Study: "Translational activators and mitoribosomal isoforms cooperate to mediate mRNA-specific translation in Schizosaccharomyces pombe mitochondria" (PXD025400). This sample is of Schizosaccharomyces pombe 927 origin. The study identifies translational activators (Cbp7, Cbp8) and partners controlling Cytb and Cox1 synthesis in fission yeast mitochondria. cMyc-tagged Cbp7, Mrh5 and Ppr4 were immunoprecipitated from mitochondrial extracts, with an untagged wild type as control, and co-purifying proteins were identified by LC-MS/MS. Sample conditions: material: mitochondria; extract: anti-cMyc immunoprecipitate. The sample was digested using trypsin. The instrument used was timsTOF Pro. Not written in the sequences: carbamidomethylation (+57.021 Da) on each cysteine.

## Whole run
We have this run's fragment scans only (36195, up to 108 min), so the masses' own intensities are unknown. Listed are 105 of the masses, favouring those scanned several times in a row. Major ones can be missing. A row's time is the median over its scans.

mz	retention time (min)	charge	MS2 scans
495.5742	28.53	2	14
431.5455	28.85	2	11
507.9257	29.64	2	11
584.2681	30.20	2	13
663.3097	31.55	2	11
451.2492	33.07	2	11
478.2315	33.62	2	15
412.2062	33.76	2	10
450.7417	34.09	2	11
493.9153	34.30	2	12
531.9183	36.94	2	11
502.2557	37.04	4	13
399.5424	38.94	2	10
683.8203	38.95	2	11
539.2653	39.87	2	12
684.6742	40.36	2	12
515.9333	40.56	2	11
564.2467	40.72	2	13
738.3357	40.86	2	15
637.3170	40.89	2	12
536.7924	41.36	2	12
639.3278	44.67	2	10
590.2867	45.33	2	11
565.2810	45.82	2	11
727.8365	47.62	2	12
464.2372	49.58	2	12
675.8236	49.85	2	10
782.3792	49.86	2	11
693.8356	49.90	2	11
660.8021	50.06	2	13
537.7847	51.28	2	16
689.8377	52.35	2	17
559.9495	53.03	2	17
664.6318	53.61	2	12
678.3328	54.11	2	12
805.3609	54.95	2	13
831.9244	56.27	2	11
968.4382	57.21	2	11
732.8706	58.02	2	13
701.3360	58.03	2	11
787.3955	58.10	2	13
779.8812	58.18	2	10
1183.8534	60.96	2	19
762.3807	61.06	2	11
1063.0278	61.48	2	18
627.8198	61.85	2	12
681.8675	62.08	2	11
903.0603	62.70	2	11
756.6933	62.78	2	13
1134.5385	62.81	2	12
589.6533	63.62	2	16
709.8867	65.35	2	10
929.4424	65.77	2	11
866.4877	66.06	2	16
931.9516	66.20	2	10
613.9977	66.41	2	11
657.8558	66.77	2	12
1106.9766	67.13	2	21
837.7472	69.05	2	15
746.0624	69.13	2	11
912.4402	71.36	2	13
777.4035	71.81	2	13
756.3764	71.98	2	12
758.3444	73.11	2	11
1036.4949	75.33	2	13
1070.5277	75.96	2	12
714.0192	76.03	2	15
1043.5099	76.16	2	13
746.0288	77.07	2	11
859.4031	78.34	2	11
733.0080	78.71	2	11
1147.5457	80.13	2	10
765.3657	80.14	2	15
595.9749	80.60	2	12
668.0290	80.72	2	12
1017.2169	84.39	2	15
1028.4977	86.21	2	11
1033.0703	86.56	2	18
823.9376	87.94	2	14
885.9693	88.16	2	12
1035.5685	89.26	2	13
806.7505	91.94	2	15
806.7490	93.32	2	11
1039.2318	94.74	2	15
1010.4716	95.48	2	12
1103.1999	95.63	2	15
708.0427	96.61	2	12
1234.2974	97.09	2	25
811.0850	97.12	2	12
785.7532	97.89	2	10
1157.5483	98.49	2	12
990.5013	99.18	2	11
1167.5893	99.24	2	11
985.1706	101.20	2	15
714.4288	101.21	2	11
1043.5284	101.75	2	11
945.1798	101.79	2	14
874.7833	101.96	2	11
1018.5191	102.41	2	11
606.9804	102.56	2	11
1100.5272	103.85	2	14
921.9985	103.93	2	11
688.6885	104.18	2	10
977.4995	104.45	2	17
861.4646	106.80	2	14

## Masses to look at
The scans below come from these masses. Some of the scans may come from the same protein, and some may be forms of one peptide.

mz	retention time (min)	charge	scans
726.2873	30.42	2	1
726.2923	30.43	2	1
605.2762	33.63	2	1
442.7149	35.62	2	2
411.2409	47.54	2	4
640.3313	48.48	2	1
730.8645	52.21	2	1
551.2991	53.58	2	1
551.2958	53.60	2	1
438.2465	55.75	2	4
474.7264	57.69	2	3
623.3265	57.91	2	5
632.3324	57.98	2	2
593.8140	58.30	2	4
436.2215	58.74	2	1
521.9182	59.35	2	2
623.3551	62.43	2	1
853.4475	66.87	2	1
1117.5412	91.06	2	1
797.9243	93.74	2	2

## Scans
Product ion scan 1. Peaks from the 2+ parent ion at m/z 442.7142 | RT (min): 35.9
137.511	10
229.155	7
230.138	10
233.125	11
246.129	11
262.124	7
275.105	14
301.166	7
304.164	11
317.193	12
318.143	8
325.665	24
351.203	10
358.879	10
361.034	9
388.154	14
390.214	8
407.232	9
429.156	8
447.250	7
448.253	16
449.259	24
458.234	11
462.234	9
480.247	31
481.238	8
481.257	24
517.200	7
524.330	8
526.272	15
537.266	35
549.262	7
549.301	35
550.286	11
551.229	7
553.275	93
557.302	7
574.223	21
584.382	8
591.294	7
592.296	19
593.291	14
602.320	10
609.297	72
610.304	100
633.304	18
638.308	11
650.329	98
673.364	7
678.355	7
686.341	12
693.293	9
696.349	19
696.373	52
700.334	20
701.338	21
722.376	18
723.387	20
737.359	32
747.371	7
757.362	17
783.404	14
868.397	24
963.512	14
Peak identities: 390.214: y3 +SQR, 553.275: y4 +Y, 650.329: y5 +P, 325.665: y5++, 737.359: y6 +S, 633.304: y5-NH3, 693.293: b6-NH3, 304.164: a3
Shortlist:
1. FSPYSQR (75%)
Likely interfering peptide: QGYGEGFK (2+, m/z 443.21): 351.203: y3, 480.247: y4, 537.266: y5, 700.334: y6

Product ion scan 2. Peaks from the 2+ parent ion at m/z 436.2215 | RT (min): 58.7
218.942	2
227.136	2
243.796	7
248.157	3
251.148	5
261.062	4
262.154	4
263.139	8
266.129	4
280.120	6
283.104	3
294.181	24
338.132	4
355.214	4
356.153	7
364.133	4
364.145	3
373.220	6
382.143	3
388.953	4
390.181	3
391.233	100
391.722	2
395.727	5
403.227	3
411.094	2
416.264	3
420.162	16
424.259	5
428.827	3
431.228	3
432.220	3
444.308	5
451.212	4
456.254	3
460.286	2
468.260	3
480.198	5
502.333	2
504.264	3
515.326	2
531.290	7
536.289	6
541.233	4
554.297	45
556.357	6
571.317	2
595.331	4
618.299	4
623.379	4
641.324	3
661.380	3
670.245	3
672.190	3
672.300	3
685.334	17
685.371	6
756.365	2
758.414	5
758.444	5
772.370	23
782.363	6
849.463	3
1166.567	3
Peak identities: 294.181: y2 +FK, 391.233: y3 +P, 554.297: y4 +Y, 685.334: y5 +M, 772.370: y6 +S, 373.220: y3-H2O, 536.289: y4-H2O, 364.133: internal-SMY-H2O, 382.143: internal-SMY
Shortlist:
1. VSMYPFK (99%)

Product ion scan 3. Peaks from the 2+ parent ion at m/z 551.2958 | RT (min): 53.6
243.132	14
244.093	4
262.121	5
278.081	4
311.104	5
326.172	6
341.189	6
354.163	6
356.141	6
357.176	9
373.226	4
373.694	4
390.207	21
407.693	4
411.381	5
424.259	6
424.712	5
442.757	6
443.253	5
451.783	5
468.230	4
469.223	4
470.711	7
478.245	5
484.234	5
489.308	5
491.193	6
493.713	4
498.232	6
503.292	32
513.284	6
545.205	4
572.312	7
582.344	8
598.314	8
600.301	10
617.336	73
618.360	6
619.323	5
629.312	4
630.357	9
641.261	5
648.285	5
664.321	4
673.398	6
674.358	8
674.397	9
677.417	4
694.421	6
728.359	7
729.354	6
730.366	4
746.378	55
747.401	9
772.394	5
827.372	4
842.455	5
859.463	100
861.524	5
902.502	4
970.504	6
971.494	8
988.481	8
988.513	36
Peak identities: 390.207: y3 +QSR, 503.292: y4 +L, 617.336: y5 +N, 746.378: y6 +E, 373.694: y6++, 859.463: y7 +L, 988.513: y8 +E, 243.132: b2 +IE, 600.301: y5-NH3, 728.359: y6-H2O, 729.354: y6-NH3, 970.504: y8-H2O, 244.093: internal-EN, 357.176: internal-LEN
Shortlist:
1. IELENLQSR (99%)

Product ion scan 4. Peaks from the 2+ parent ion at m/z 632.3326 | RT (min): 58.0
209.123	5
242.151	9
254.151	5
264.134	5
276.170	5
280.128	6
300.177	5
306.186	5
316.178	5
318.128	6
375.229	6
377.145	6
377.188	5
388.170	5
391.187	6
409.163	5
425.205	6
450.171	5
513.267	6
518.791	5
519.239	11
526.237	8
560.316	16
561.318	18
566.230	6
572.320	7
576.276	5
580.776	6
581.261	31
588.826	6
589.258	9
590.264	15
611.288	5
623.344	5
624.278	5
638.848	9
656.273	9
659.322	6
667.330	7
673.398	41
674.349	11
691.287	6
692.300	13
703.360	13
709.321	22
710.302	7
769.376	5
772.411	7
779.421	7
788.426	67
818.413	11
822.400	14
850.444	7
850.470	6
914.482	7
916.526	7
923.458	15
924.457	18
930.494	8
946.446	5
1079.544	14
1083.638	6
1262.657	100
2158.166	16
Peak identities: 581.261: y5, 709.321: y6 +Q, 822.400: y7 +I, 923.458: y8 +T, 1079.544: y10 +GV, 242.151: b3 +LAG, 692.300: y6-NH3
Shortlist:
1. LAGVTIQTMDSK (99%)

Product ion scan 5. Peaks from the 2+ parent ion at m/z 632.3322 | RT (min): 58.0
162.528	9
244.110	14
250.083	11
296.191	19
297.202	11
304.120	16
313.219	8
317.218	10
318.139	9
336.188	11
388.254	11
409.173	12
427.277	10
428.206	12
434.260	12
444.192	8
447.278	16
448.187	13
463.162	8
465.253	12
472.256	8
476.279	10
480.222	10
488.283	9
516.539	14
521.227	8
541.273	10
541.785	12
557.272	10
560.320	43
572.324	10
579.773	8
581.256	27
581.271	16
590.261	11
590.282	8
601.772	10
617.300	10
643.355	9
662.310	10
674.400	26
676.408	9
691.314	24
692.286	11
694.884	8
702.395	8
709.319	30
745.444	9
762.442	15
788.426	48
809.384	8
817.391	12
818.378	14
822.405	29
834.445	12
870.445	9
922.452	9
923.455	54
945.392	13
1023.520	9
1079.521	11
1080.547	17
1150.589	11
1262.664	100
Same precursor as scan 4 and at about the same time. Shared peaks include scan 4's y5, y6, y7, y8 and y10.
Peak identities: 581.256: y5, 709.319: y6 +Q, 822.405: y7 +I, 923.455: y8 +T, 1079.521: y10 +GV, 1150.589: y11 +A, 691.314: y6-H2O, 692.286: y6-NH3
Shortlist:
1. LAGVTIQTMDSK (99%)

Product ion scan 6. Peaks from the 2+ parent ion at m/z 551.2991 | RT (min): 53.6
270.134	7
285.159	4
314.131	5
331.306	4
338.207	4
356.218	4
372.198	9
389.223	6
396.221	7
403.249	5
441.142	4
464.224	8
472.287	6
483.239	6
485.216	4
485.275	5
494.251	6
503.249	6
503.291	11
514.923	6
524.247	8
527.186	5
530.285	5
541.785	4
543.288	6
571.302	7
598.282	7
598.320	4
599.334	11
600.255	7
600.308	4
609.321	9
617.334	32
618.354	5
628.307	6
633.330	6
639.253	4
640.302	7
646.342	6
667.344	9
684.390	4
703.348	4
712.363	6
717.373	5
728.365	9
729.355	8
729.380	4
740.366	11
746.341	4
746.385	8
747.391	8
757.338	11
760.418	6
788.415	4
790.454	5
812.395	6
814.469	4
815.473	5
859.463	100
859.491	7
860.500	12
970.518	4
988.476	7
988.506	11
The same precursor as scan 3 and at about the same time. Shared peaks include that scan's y4, y5, y6, y7 and y8.
Peak identities: 503.291: y4, 617.334: y5 +N, 746.385: y6 +E, 859.463: y7 +L, 988.506: y8 +E, 356.218: b3 +IEL, 372.198: y3-H2O, 485.275: y4-H2O, 599.334: y5-H2O, 600.308: y5-NH3, 728.365: y6-H2O, 729.355: y6-NH3, 338.207: b3-H2O
Shortlist:
1. IELENLQSR (99%)

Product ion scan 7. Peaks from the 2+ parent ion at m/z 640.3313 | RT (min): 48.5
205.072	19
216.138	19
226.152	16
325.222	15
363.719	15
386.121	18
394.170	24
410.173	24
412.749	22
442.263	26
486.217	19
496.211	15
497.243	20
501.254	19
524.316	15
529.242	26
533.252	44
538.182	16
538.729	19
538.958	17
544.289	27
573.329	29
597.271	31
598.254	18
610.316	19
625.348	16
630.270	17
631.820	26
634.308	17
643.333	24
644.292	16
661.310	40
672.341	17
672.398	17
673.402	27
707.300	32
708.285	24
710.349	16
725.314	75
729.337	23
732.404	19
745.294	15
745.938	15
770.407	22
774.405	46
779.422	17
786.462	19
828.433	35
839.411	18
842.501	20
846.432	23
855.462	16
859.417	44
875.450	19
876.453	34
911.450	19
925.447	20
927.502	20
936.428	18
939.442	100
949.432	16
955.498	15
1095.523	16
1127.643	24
Compared with scan 4, this peptide measures about 16.00 Da heavier. Moved by the same mass: that scan's y6 to 725.314, y8 to 939.442, y10 to 1095.523.
Peak identities: 496.211: y4, 725.314: y6 +QT, 939.442: y8 +TI, 1095.523: y10 +GV, 442.263: b5, 216.138: y2-H2O, 533.252: y5-CH4SO, 661.310: y6-CH4SO, 707.300: y6-H2O, 708.285: y6-NH3, 875.450: y8-CH4SO, 631.820: precursor-NH3++
Shortlist:
1. LAGVTIQTM[Oxidation]DSK (90%)

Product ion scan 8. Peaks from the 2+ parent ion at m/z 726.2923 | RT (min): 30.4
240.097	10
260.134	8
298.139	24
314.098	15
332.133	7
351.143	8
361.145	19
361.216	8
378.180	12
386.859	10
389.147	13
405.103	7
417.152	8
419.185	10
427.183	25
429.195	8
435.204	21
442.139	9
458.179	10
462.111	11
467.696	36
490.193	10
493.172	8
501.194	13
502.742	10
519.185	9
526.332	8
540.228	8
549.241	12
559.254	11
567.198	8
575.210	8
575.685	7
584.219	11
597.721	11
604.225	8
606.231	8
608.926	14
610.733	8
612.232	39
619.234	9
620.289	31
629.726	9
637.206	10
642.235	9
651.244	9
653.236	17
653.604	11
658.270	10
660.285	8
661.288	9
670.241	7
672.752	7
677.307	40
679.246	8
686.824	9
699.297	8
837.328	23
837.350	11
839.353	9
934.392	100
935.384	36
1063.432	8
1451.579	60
Peak identities: 435.204: y3 +CQK, 549.241: y4 +N, 620.289: y5 +A, 677.307: y6 +G, 837.328: y7 +C, 934.392: y8 +P, 467.696: y8++, 1063.432: y9 +E, 612.232: y10++ +C, 389.147: b3 +LDC, 660.285: y6-NH3, 1451.579: precursor
Shortlist:
1. LDCEPCGANCQK (99%)

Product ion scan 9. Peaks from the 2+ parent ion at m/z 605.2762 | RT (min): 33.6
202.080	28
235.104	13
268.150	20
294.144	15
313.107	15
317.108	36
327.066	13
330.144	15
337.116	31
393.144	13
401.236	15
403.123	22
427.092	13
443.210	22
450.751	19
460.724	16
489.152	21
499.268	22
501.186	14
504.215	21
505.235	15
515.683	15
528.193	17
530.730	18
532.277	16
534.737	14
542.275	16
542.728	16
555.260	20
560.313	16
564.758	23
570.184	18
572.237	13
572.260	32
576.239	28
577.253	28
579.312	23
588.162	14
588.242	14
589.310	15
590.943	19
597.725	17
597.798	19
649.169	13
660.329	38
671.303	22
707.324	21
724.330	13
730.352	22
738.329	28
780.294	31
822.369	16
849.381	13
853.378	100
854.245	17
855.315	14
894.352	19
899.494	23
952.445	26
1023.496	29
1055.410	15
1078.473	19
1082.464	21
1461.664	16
Peak identities: 724.330: y6, 853.378: y7 +E, 952.445: y8 +V, 1023.496: y9 +A, 671.303: b7, 707.324: y6-NH3
Shortlist:
1. DAAVENANYSR (99%)

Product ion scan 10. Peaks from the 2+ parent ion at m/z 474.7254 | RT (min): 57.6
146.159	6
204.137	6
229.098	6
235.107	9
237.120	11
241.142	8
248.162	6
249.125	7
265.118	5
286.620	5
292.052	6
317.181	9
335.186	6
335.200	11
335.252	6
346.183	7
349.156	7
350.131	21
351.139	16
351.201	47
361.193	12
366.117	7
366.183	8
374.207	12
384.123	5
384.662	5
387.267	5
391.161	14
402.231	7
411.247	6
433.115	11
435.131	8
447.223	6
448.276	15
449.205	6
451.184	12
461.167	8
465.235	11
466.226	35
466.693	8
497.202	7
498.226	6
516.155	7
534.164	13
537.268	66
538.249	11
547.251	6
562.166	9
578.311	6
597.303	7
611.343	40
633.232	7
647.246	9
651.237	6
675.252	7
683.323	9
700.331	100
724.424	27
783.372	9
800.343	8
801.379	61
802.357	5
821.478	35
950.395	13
Peak identities: 204.137: y2 +GK, 351.201: y3 +F, 466.226: y4 +D, 537.268: y5 +A, 700.331: y6 +Y, 801.379: y7 +T, 249.125: b2 +FT, 802.357: b7, 449.205: y4-NH3, 783.372: y7-H2O, 391.161: internal-ADFG, 451.184: internal-TYAD, 497.202: internal-YADF
Shortlist:
1. FTYADFGK (99%)

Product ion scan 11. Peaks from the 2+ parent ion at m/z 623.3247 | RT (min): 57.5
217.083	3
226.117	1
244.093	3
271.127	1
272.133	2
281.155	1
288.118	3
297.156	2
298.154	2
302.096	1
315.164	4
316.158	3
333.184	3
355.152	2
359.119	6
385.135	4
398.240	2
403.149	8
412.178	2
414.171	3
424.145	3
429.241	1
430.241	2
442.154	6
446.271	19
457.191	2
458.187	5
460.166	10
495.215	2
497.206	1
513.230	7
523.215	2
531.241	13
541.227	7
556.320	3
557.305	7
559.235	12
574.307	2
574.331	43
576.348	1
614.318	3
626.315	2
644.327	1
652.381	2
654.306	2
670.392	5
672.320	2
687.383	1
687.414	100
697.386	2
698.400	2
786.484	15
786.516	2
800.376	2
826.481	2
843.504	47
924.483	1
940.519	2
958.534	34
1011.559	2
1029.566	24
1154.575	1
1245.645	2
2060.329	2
Peak identities: 333.184: y3 +TGR, 446.271: y4 +I, 574.331: y5 +Q, 687.414: y6 +I, 786.484: y7 +V, 843.504: y8 +G, 958.534: y9 +D, 1029.566: y10 +A, 217.083: b2 +TD, 288.118: b3 +A, 403.149: b4 +D, 460.166: b5 +G, 559.235: b6 +V, 672.320: b7 +I, 800.376: b8 +Q, 316.158: y3-NH3, 429.241: y4-NH3, 556.320: y5-H2O, 557.305: y5-NH3, 670.392: y6-NH3, 826.481: y8-NH3, 940.519: y9-H2O, 1011.559: y10-H2O, 385.135: b4-H2O, 442.154: b5-H2O, 541.227: b6-H2O, 654.306: b7-H2O, 531.241: a6, 644.327: a7, 614.318: precursor-H2O++, 1245.645: precursor, 244.093: internal-ADG, 302.096: internal-DAD, 359.119: internal-DADG, 398.240: internal-GVIQ
Shortlist:
1. TDADGVIQITGR (99%)

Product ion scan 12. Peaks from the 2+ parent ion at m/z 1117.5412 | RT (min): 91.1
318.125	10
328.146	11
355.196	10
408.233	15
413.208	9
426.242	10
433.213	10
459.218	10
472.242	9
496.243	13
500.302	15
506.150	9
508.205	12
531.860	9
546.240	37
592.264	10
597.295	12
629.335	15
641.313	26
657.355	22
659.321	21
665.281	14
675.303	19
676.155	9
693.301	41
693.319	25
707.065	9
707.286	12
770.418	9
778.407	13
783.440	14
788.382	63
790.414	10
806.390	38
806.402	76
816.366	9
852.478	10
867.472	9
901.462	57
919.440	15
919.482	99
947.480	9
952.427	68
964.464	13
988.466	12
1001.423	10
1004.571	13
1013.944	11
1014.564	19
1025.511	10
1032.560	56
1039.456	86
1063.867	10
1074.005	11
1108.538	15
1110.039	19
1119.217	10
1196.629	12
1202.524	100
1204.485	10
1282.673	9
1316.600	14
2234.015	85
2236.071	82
Peak identities: 496.243: y4, 952.427: y8, 1039.456: y9 +S, 1202.524: y10 +Y, 592.264: b5, 693.301: b6 +T, 806.390: b7 +I, 919.482: b8 +L, 1032.560: b9 +I, 1282.673: b11 +YS, 459.218: b4-H2O, 675.303: b6-H2O, 788.382: b7-H2O, 901.462: b8-H2O, 1014.564: b9-H2O, 1004.571: a9, 1108.538: precursor-H2O++
Shortlist:
1. FLDTDTILIYSPETEYEGK (90%)

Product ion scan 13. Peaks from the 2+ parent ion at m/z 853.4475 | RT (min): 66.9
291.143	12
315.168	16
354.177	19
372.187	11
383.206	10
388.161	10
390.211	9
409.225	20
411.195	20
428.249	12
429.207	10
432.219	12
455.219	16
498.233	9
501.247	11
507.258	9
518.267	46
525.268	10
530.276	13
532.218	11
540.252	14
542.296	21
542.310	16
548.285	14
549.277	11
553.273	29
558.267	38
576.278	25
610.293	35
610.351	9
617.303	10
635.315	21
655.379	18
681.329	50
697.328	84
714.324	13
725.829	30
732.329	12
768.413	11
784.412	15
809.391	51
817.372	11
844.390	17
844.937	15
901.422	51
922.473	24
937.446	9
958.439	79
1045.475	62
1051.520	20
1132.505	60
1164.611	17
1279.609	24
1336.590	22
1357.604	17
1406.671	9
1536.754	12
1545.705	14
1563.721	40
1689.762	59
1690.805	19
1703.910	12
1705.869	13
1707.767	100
Peak identities: 390.211: y3 +TNR, 518.267: y4 +Q, 681.329: y5 +Y, 809.391: y6 +Q, 922.473: y7 +L, 1051.520: y8 +E, 1164.611: y9 +L, 428.249: b5, 542.296: b6 +N, 655.379: b7 +L, 784.412: b8 +E, 501.247: y4-NH3, 525.268: b6-NH3, 844.937: precursor-NH3++
Shortlist:
1. AAALTNLELQYQTNR (98%)

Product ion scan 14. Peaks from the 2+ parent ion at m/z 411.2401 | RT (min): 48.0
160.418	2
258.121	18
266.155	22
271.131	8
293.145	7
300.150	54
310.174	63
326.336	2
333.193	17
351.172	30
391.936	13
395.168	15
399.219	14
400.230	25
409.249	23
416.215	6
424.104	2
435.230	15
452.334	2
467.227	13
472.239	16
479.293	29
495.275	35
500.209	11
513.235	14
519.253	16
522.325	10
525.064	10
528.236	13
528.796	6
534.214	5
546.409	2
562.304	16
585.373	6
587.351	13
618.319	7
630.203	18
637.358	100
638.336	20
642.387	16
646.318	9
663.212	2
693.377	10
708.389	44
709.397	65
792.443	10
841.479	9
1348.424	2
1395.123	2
Peak identities: 310.174: y2 +YK, 409.249: y3 +V, 522.325: y4 +I, 637.358: y5 +D, 708.389: y6 +A, 300.150: b3 +IAD, 293.145: y2-NH3, 399.219: internal-ADIV
Shortlist:
1. IADIVYK (99%)

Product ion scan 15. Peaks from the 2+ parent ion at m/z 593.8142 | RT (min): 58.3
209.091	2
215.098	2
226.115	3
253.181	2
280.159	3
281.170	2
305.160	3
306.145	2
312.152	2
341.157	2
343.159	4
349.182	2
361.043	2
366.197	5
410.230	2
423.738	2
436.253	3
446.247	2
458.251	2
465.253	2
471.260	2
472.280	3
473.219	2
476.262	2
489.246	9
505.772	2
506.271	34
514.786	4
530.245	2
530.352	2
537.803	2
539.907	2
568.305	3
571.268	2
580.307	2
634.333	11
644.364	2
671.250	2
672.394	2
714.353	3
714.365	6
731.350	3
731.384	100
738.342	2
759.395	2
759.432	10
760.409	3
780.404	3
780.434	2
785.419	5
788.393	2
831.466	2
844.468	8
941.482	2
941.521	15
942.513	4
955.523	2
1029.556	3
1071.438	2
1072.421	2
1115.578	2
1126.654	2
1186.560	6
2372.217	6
Peak identities: 506.271: y4, 634.333: y5 +Q, 731.384: y6 +P, 366.197: y6++, 844.468: y7 +L, 941.521: y8 +P, 471.260: y8++, 514.786: y9++ +S, 1115.578: y10 +S, 343.159: b4, 305.160: y2-NH3, 489.246: y4-NH3, 714.353: y6-NH3, 505.772: y9-H2O++, 760.409: b8-H2O, 436.253: internal-PLPQ
Shortlist:
1. ASSPLPQPSFR (99%)

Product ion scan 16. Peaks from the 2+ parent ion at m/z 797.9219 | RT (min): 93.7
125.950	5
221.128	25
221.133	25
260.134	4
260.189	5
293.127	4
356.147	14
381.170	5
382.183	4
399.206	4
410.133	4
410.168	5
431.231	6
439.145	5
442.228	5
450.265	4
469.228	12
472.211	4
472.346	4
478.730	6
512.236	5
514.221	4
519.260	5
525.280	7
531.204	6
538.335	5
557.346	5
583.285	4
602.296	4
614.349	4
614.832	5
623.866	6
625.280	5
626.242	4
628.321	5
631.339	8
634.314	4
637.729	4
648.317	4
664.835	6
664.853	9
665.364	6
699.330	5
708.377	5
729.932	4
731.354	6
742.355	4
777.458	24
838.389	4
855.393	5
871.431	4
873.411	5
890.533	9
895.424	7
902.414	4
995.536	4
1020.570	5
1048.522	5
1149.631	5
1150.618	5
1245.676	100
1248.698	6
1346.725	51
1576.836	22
Peak identities: 472.346: y4, 777.458: y7 +SSM, 890.533: y8 +I, 1245.676: y11 +PEE, 1346.725: y12 +T, 614.832: y11-NH3++, 664.853: y12-H2O++, 665.364: y12-NH3++, 221.128: a2, 356.147: internal-PEE, 431.231: internal-SMVL, 469.228: internal-PEEI
Shortlist:
1. TFTPEEISSMVLLK (90%)

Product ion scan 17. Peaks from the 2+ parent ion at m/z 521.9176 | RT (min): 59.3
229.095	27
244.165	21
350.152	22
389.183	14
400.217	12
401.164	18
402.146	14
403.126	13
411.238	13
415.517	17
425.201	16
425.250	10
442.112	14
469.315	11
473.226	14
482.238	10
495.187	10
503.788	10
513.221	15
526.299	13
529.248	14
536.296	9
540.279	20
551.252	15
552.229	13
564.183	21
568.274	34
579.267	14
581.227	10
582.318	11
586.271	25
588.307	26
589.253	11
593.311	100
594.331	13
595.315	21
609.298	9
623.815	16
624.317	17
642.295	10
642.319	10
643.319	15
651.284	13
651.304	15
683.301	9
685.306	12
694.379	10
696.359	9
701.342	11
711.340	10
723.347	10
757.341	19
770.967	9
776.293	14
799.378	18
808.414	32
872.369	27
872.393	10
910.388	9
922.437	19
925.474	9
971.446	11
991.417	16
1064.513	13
Peak identities: nothing assigned
Shortlist: no reliable match

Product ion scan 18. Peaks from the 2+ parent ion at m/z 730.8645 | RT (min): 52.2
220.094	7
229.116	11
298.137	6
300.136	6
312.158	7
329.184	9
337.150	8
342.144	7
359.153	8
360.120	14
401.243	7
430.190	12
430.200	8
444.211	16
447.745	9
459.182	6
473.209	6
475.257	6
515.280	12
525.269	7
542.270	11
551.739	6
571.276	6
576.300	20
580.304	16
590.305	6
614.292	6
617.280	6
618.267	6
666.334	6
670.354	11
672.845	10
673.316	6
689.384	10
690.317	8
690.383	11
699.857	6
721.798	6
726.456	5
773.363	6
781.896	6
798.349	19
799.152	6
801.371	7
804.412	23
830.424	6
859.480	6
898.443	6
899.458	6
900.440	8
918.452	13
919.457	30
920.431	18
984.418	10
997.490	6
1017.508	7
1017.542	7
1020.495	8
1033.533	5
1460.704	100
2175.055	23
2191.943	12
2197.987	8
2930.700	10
Peak identities: 475.257: y4, 576.300: y5 +T, 689.384: y6 +L, 804.412: y7 +D, 918.452: y8 +N, 1017.508: y9 +V, 444.211: b4, 329.184: y3-NH3, 900.440: y8-H2O, 298.137: b3-H2O, 525.269: b5-H2O
Shortlist:
1. LSDQVNDLTEQAK (99%)

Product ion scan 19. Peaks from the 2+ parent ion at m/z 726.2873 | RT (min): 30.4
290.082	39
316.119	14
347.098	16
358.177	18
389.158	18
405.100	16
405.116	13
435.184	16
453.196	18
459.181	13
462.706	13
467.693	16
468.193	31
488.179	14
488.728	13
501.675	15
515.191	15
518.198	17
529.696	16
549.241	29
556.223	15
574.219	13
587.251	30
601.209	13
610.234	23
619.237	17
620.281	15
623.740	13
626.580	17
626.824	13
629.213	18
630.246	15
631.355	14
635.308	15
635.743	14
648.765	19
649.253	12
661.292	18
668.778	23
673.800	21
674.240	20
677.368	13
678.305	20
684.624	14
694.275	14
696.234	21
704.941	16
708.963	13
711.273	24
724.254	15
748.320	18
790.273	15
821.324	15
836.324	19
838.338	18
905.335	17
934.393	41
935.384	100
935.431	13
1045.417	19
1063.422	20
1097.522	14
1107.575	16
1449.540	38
Same precursor as scan 8 and at about the same time. Recurring here: scan 8's y4, y5, y8, y8++ and y9.
Peak identities: 549.241: y4, 620.281: y5 +A, 934.393: y8 +PCG, 467.693: y8++, 1063.422: y9 +E, 518.198: b4, 459.181: y8-NH3++, 1045.417: y9-H2O
Shortlist:
1. LDCEPCGANCQK (90%)

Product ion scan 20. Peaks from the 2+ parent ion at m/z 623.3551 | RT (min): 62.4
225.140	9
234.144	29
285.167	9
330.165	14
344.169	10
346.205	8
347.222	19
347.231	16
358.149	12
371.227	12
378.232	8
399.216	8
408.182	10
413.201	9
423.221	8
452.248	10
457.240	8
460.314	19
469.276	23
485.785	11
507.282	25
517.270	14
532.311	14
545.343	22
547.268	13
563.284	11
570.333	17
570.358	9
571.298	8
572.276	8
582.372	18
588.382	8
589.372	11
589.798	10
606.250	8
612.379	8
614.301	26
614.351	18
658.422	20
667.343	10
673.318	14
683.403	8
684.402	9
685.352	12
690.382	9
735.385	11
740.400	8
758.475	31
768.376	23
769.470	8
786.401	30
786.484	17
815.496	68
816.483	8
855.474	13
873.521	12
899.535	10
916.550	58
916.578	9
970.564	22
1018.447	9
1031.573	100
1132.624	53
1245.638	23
Peak identities: 234.144: y2 +SK, 347.231: y3 +I, 460.314: y4 +L, 588.382: y5 +Q, 758.475: y7 +GL, 815.496: y8 +G, 916.550: y9 +T, 1031.573: y10 +D, 1132.624: y11 +T, 330.165: b3 +ITD, 786.401: b8, 570.358: y5-H2O, 371.227: y7-NH3++, 899.535: y9-NH3, 507.282: y10-H2O++, 413.201: b4-H2O, 768.376: b8-H2O, 614.351: precursor-H2O++
Shortlist:
1. ITDTGGLQLISK (99%)

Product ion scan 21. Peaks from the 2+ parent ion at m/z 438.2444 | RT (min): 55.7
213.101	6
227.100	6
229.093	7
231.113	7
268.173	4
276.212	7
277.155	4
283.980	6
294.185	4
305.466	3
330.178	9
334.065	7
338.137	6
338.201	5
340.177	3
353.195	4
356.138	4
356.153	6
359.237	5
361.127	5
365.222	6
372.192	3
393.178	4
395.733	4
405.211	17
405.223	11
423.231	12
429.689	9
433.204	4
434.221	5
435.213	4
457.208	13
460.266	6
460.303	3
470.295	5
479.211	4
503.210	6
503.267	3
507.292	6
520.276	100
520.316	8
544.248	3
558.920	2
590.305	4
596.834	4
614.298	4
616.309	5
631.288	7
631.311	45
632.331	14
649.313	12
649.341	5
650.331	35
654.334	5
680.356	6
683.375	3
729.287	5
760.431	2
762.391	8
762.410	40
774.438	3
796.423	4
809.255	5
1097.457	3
Peak identities: 294.185: y2 +FK, 423.231: y3 +E, 520.276: y4 +P, 649.313: y5 +E, 762.410: y6 +I, 277.155: y2-NH3, 405.211: y3-H2O, 631.311: y5-H2O, 338.201: b3-H2O
Shortlist:
1. LIEPEFK (99%)

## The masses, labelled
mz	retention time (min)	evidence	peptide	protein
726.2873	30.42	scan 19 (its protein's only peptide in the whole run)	LDCEPCGANCQK	SPAC521.04c (rests on one peptide)
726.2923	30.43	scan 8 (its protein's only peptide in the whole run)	LDCEPCGANCQK	SPAC521.04c (rests on one peptide)
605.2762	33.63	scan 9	DAAVENANYSR	tea3
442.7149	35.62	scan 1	FSPYSQR (uncertain)	ost3, if the peptide is right
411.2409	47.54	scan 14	IADIVYK	ost3
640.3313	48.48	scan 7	LAGVTIQTM[Oxidation]DSK	fmt1
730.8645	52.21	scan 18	LSDQVNDLTEQAK	tea3
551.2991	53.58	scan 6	IELENLQSR	tea3
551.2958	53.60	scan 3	IELENLQSR	tea3
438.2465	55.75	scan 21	LIEPEFK	ost3
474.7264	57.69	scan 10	FTYADFGK	ost3
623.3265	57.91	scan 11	TDADGVIQITGR	ost3
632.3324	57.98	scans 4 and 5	LAGVTIQTMDSK	fmt1
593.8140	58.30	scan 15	ASSPLPQPSFR	atp12
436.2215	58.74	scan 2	VSMYPFK	ost3
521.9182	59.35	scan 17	unknown	-
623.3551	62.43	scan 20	ITDTGGLQLISK	fmt1
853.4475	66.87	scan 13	AAALTNLELQYQTNR	atp12
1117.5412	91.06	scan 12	FLDTDTILIYSPETEYEGK	atp12
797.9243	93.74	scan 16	TFTPEEISSMVLLK	ssa1

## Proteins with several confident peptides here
- Scans 2, 10, 11, 14 and 21: 5 peptides of Dolichyl-diphosphooligosaccharide--protein glycosyltransferase subunit 3 (ost3, Q8TFH3). These scans cover residues 27-38, 70-76, 94-101, 152-158 and 300-306 of its 309 residues. Scan 1 may belong here too.
- Scans 3, 6, 9 and 18: 3 peptides of Tip elongation aberrant protein 3 (tea3, O14248). These scans cover residues 626-636, 821-829 and 931-943 of its 1125 residues.
- Scans 4, 5, 7 and 20: 2 peptides of Putative methionyl-tRNA formyltransferase (fmt1, Q9UTG6). These scans cover residues 131-142 and 204-215 of its 340 residues.
- Scans 12, 13 and 15: 3 peptides of Protein atp12, mitochondrial (atp12, Q9UT16). These scans cover residues 29-39, 131-149 and 236-250 of its 291 residues.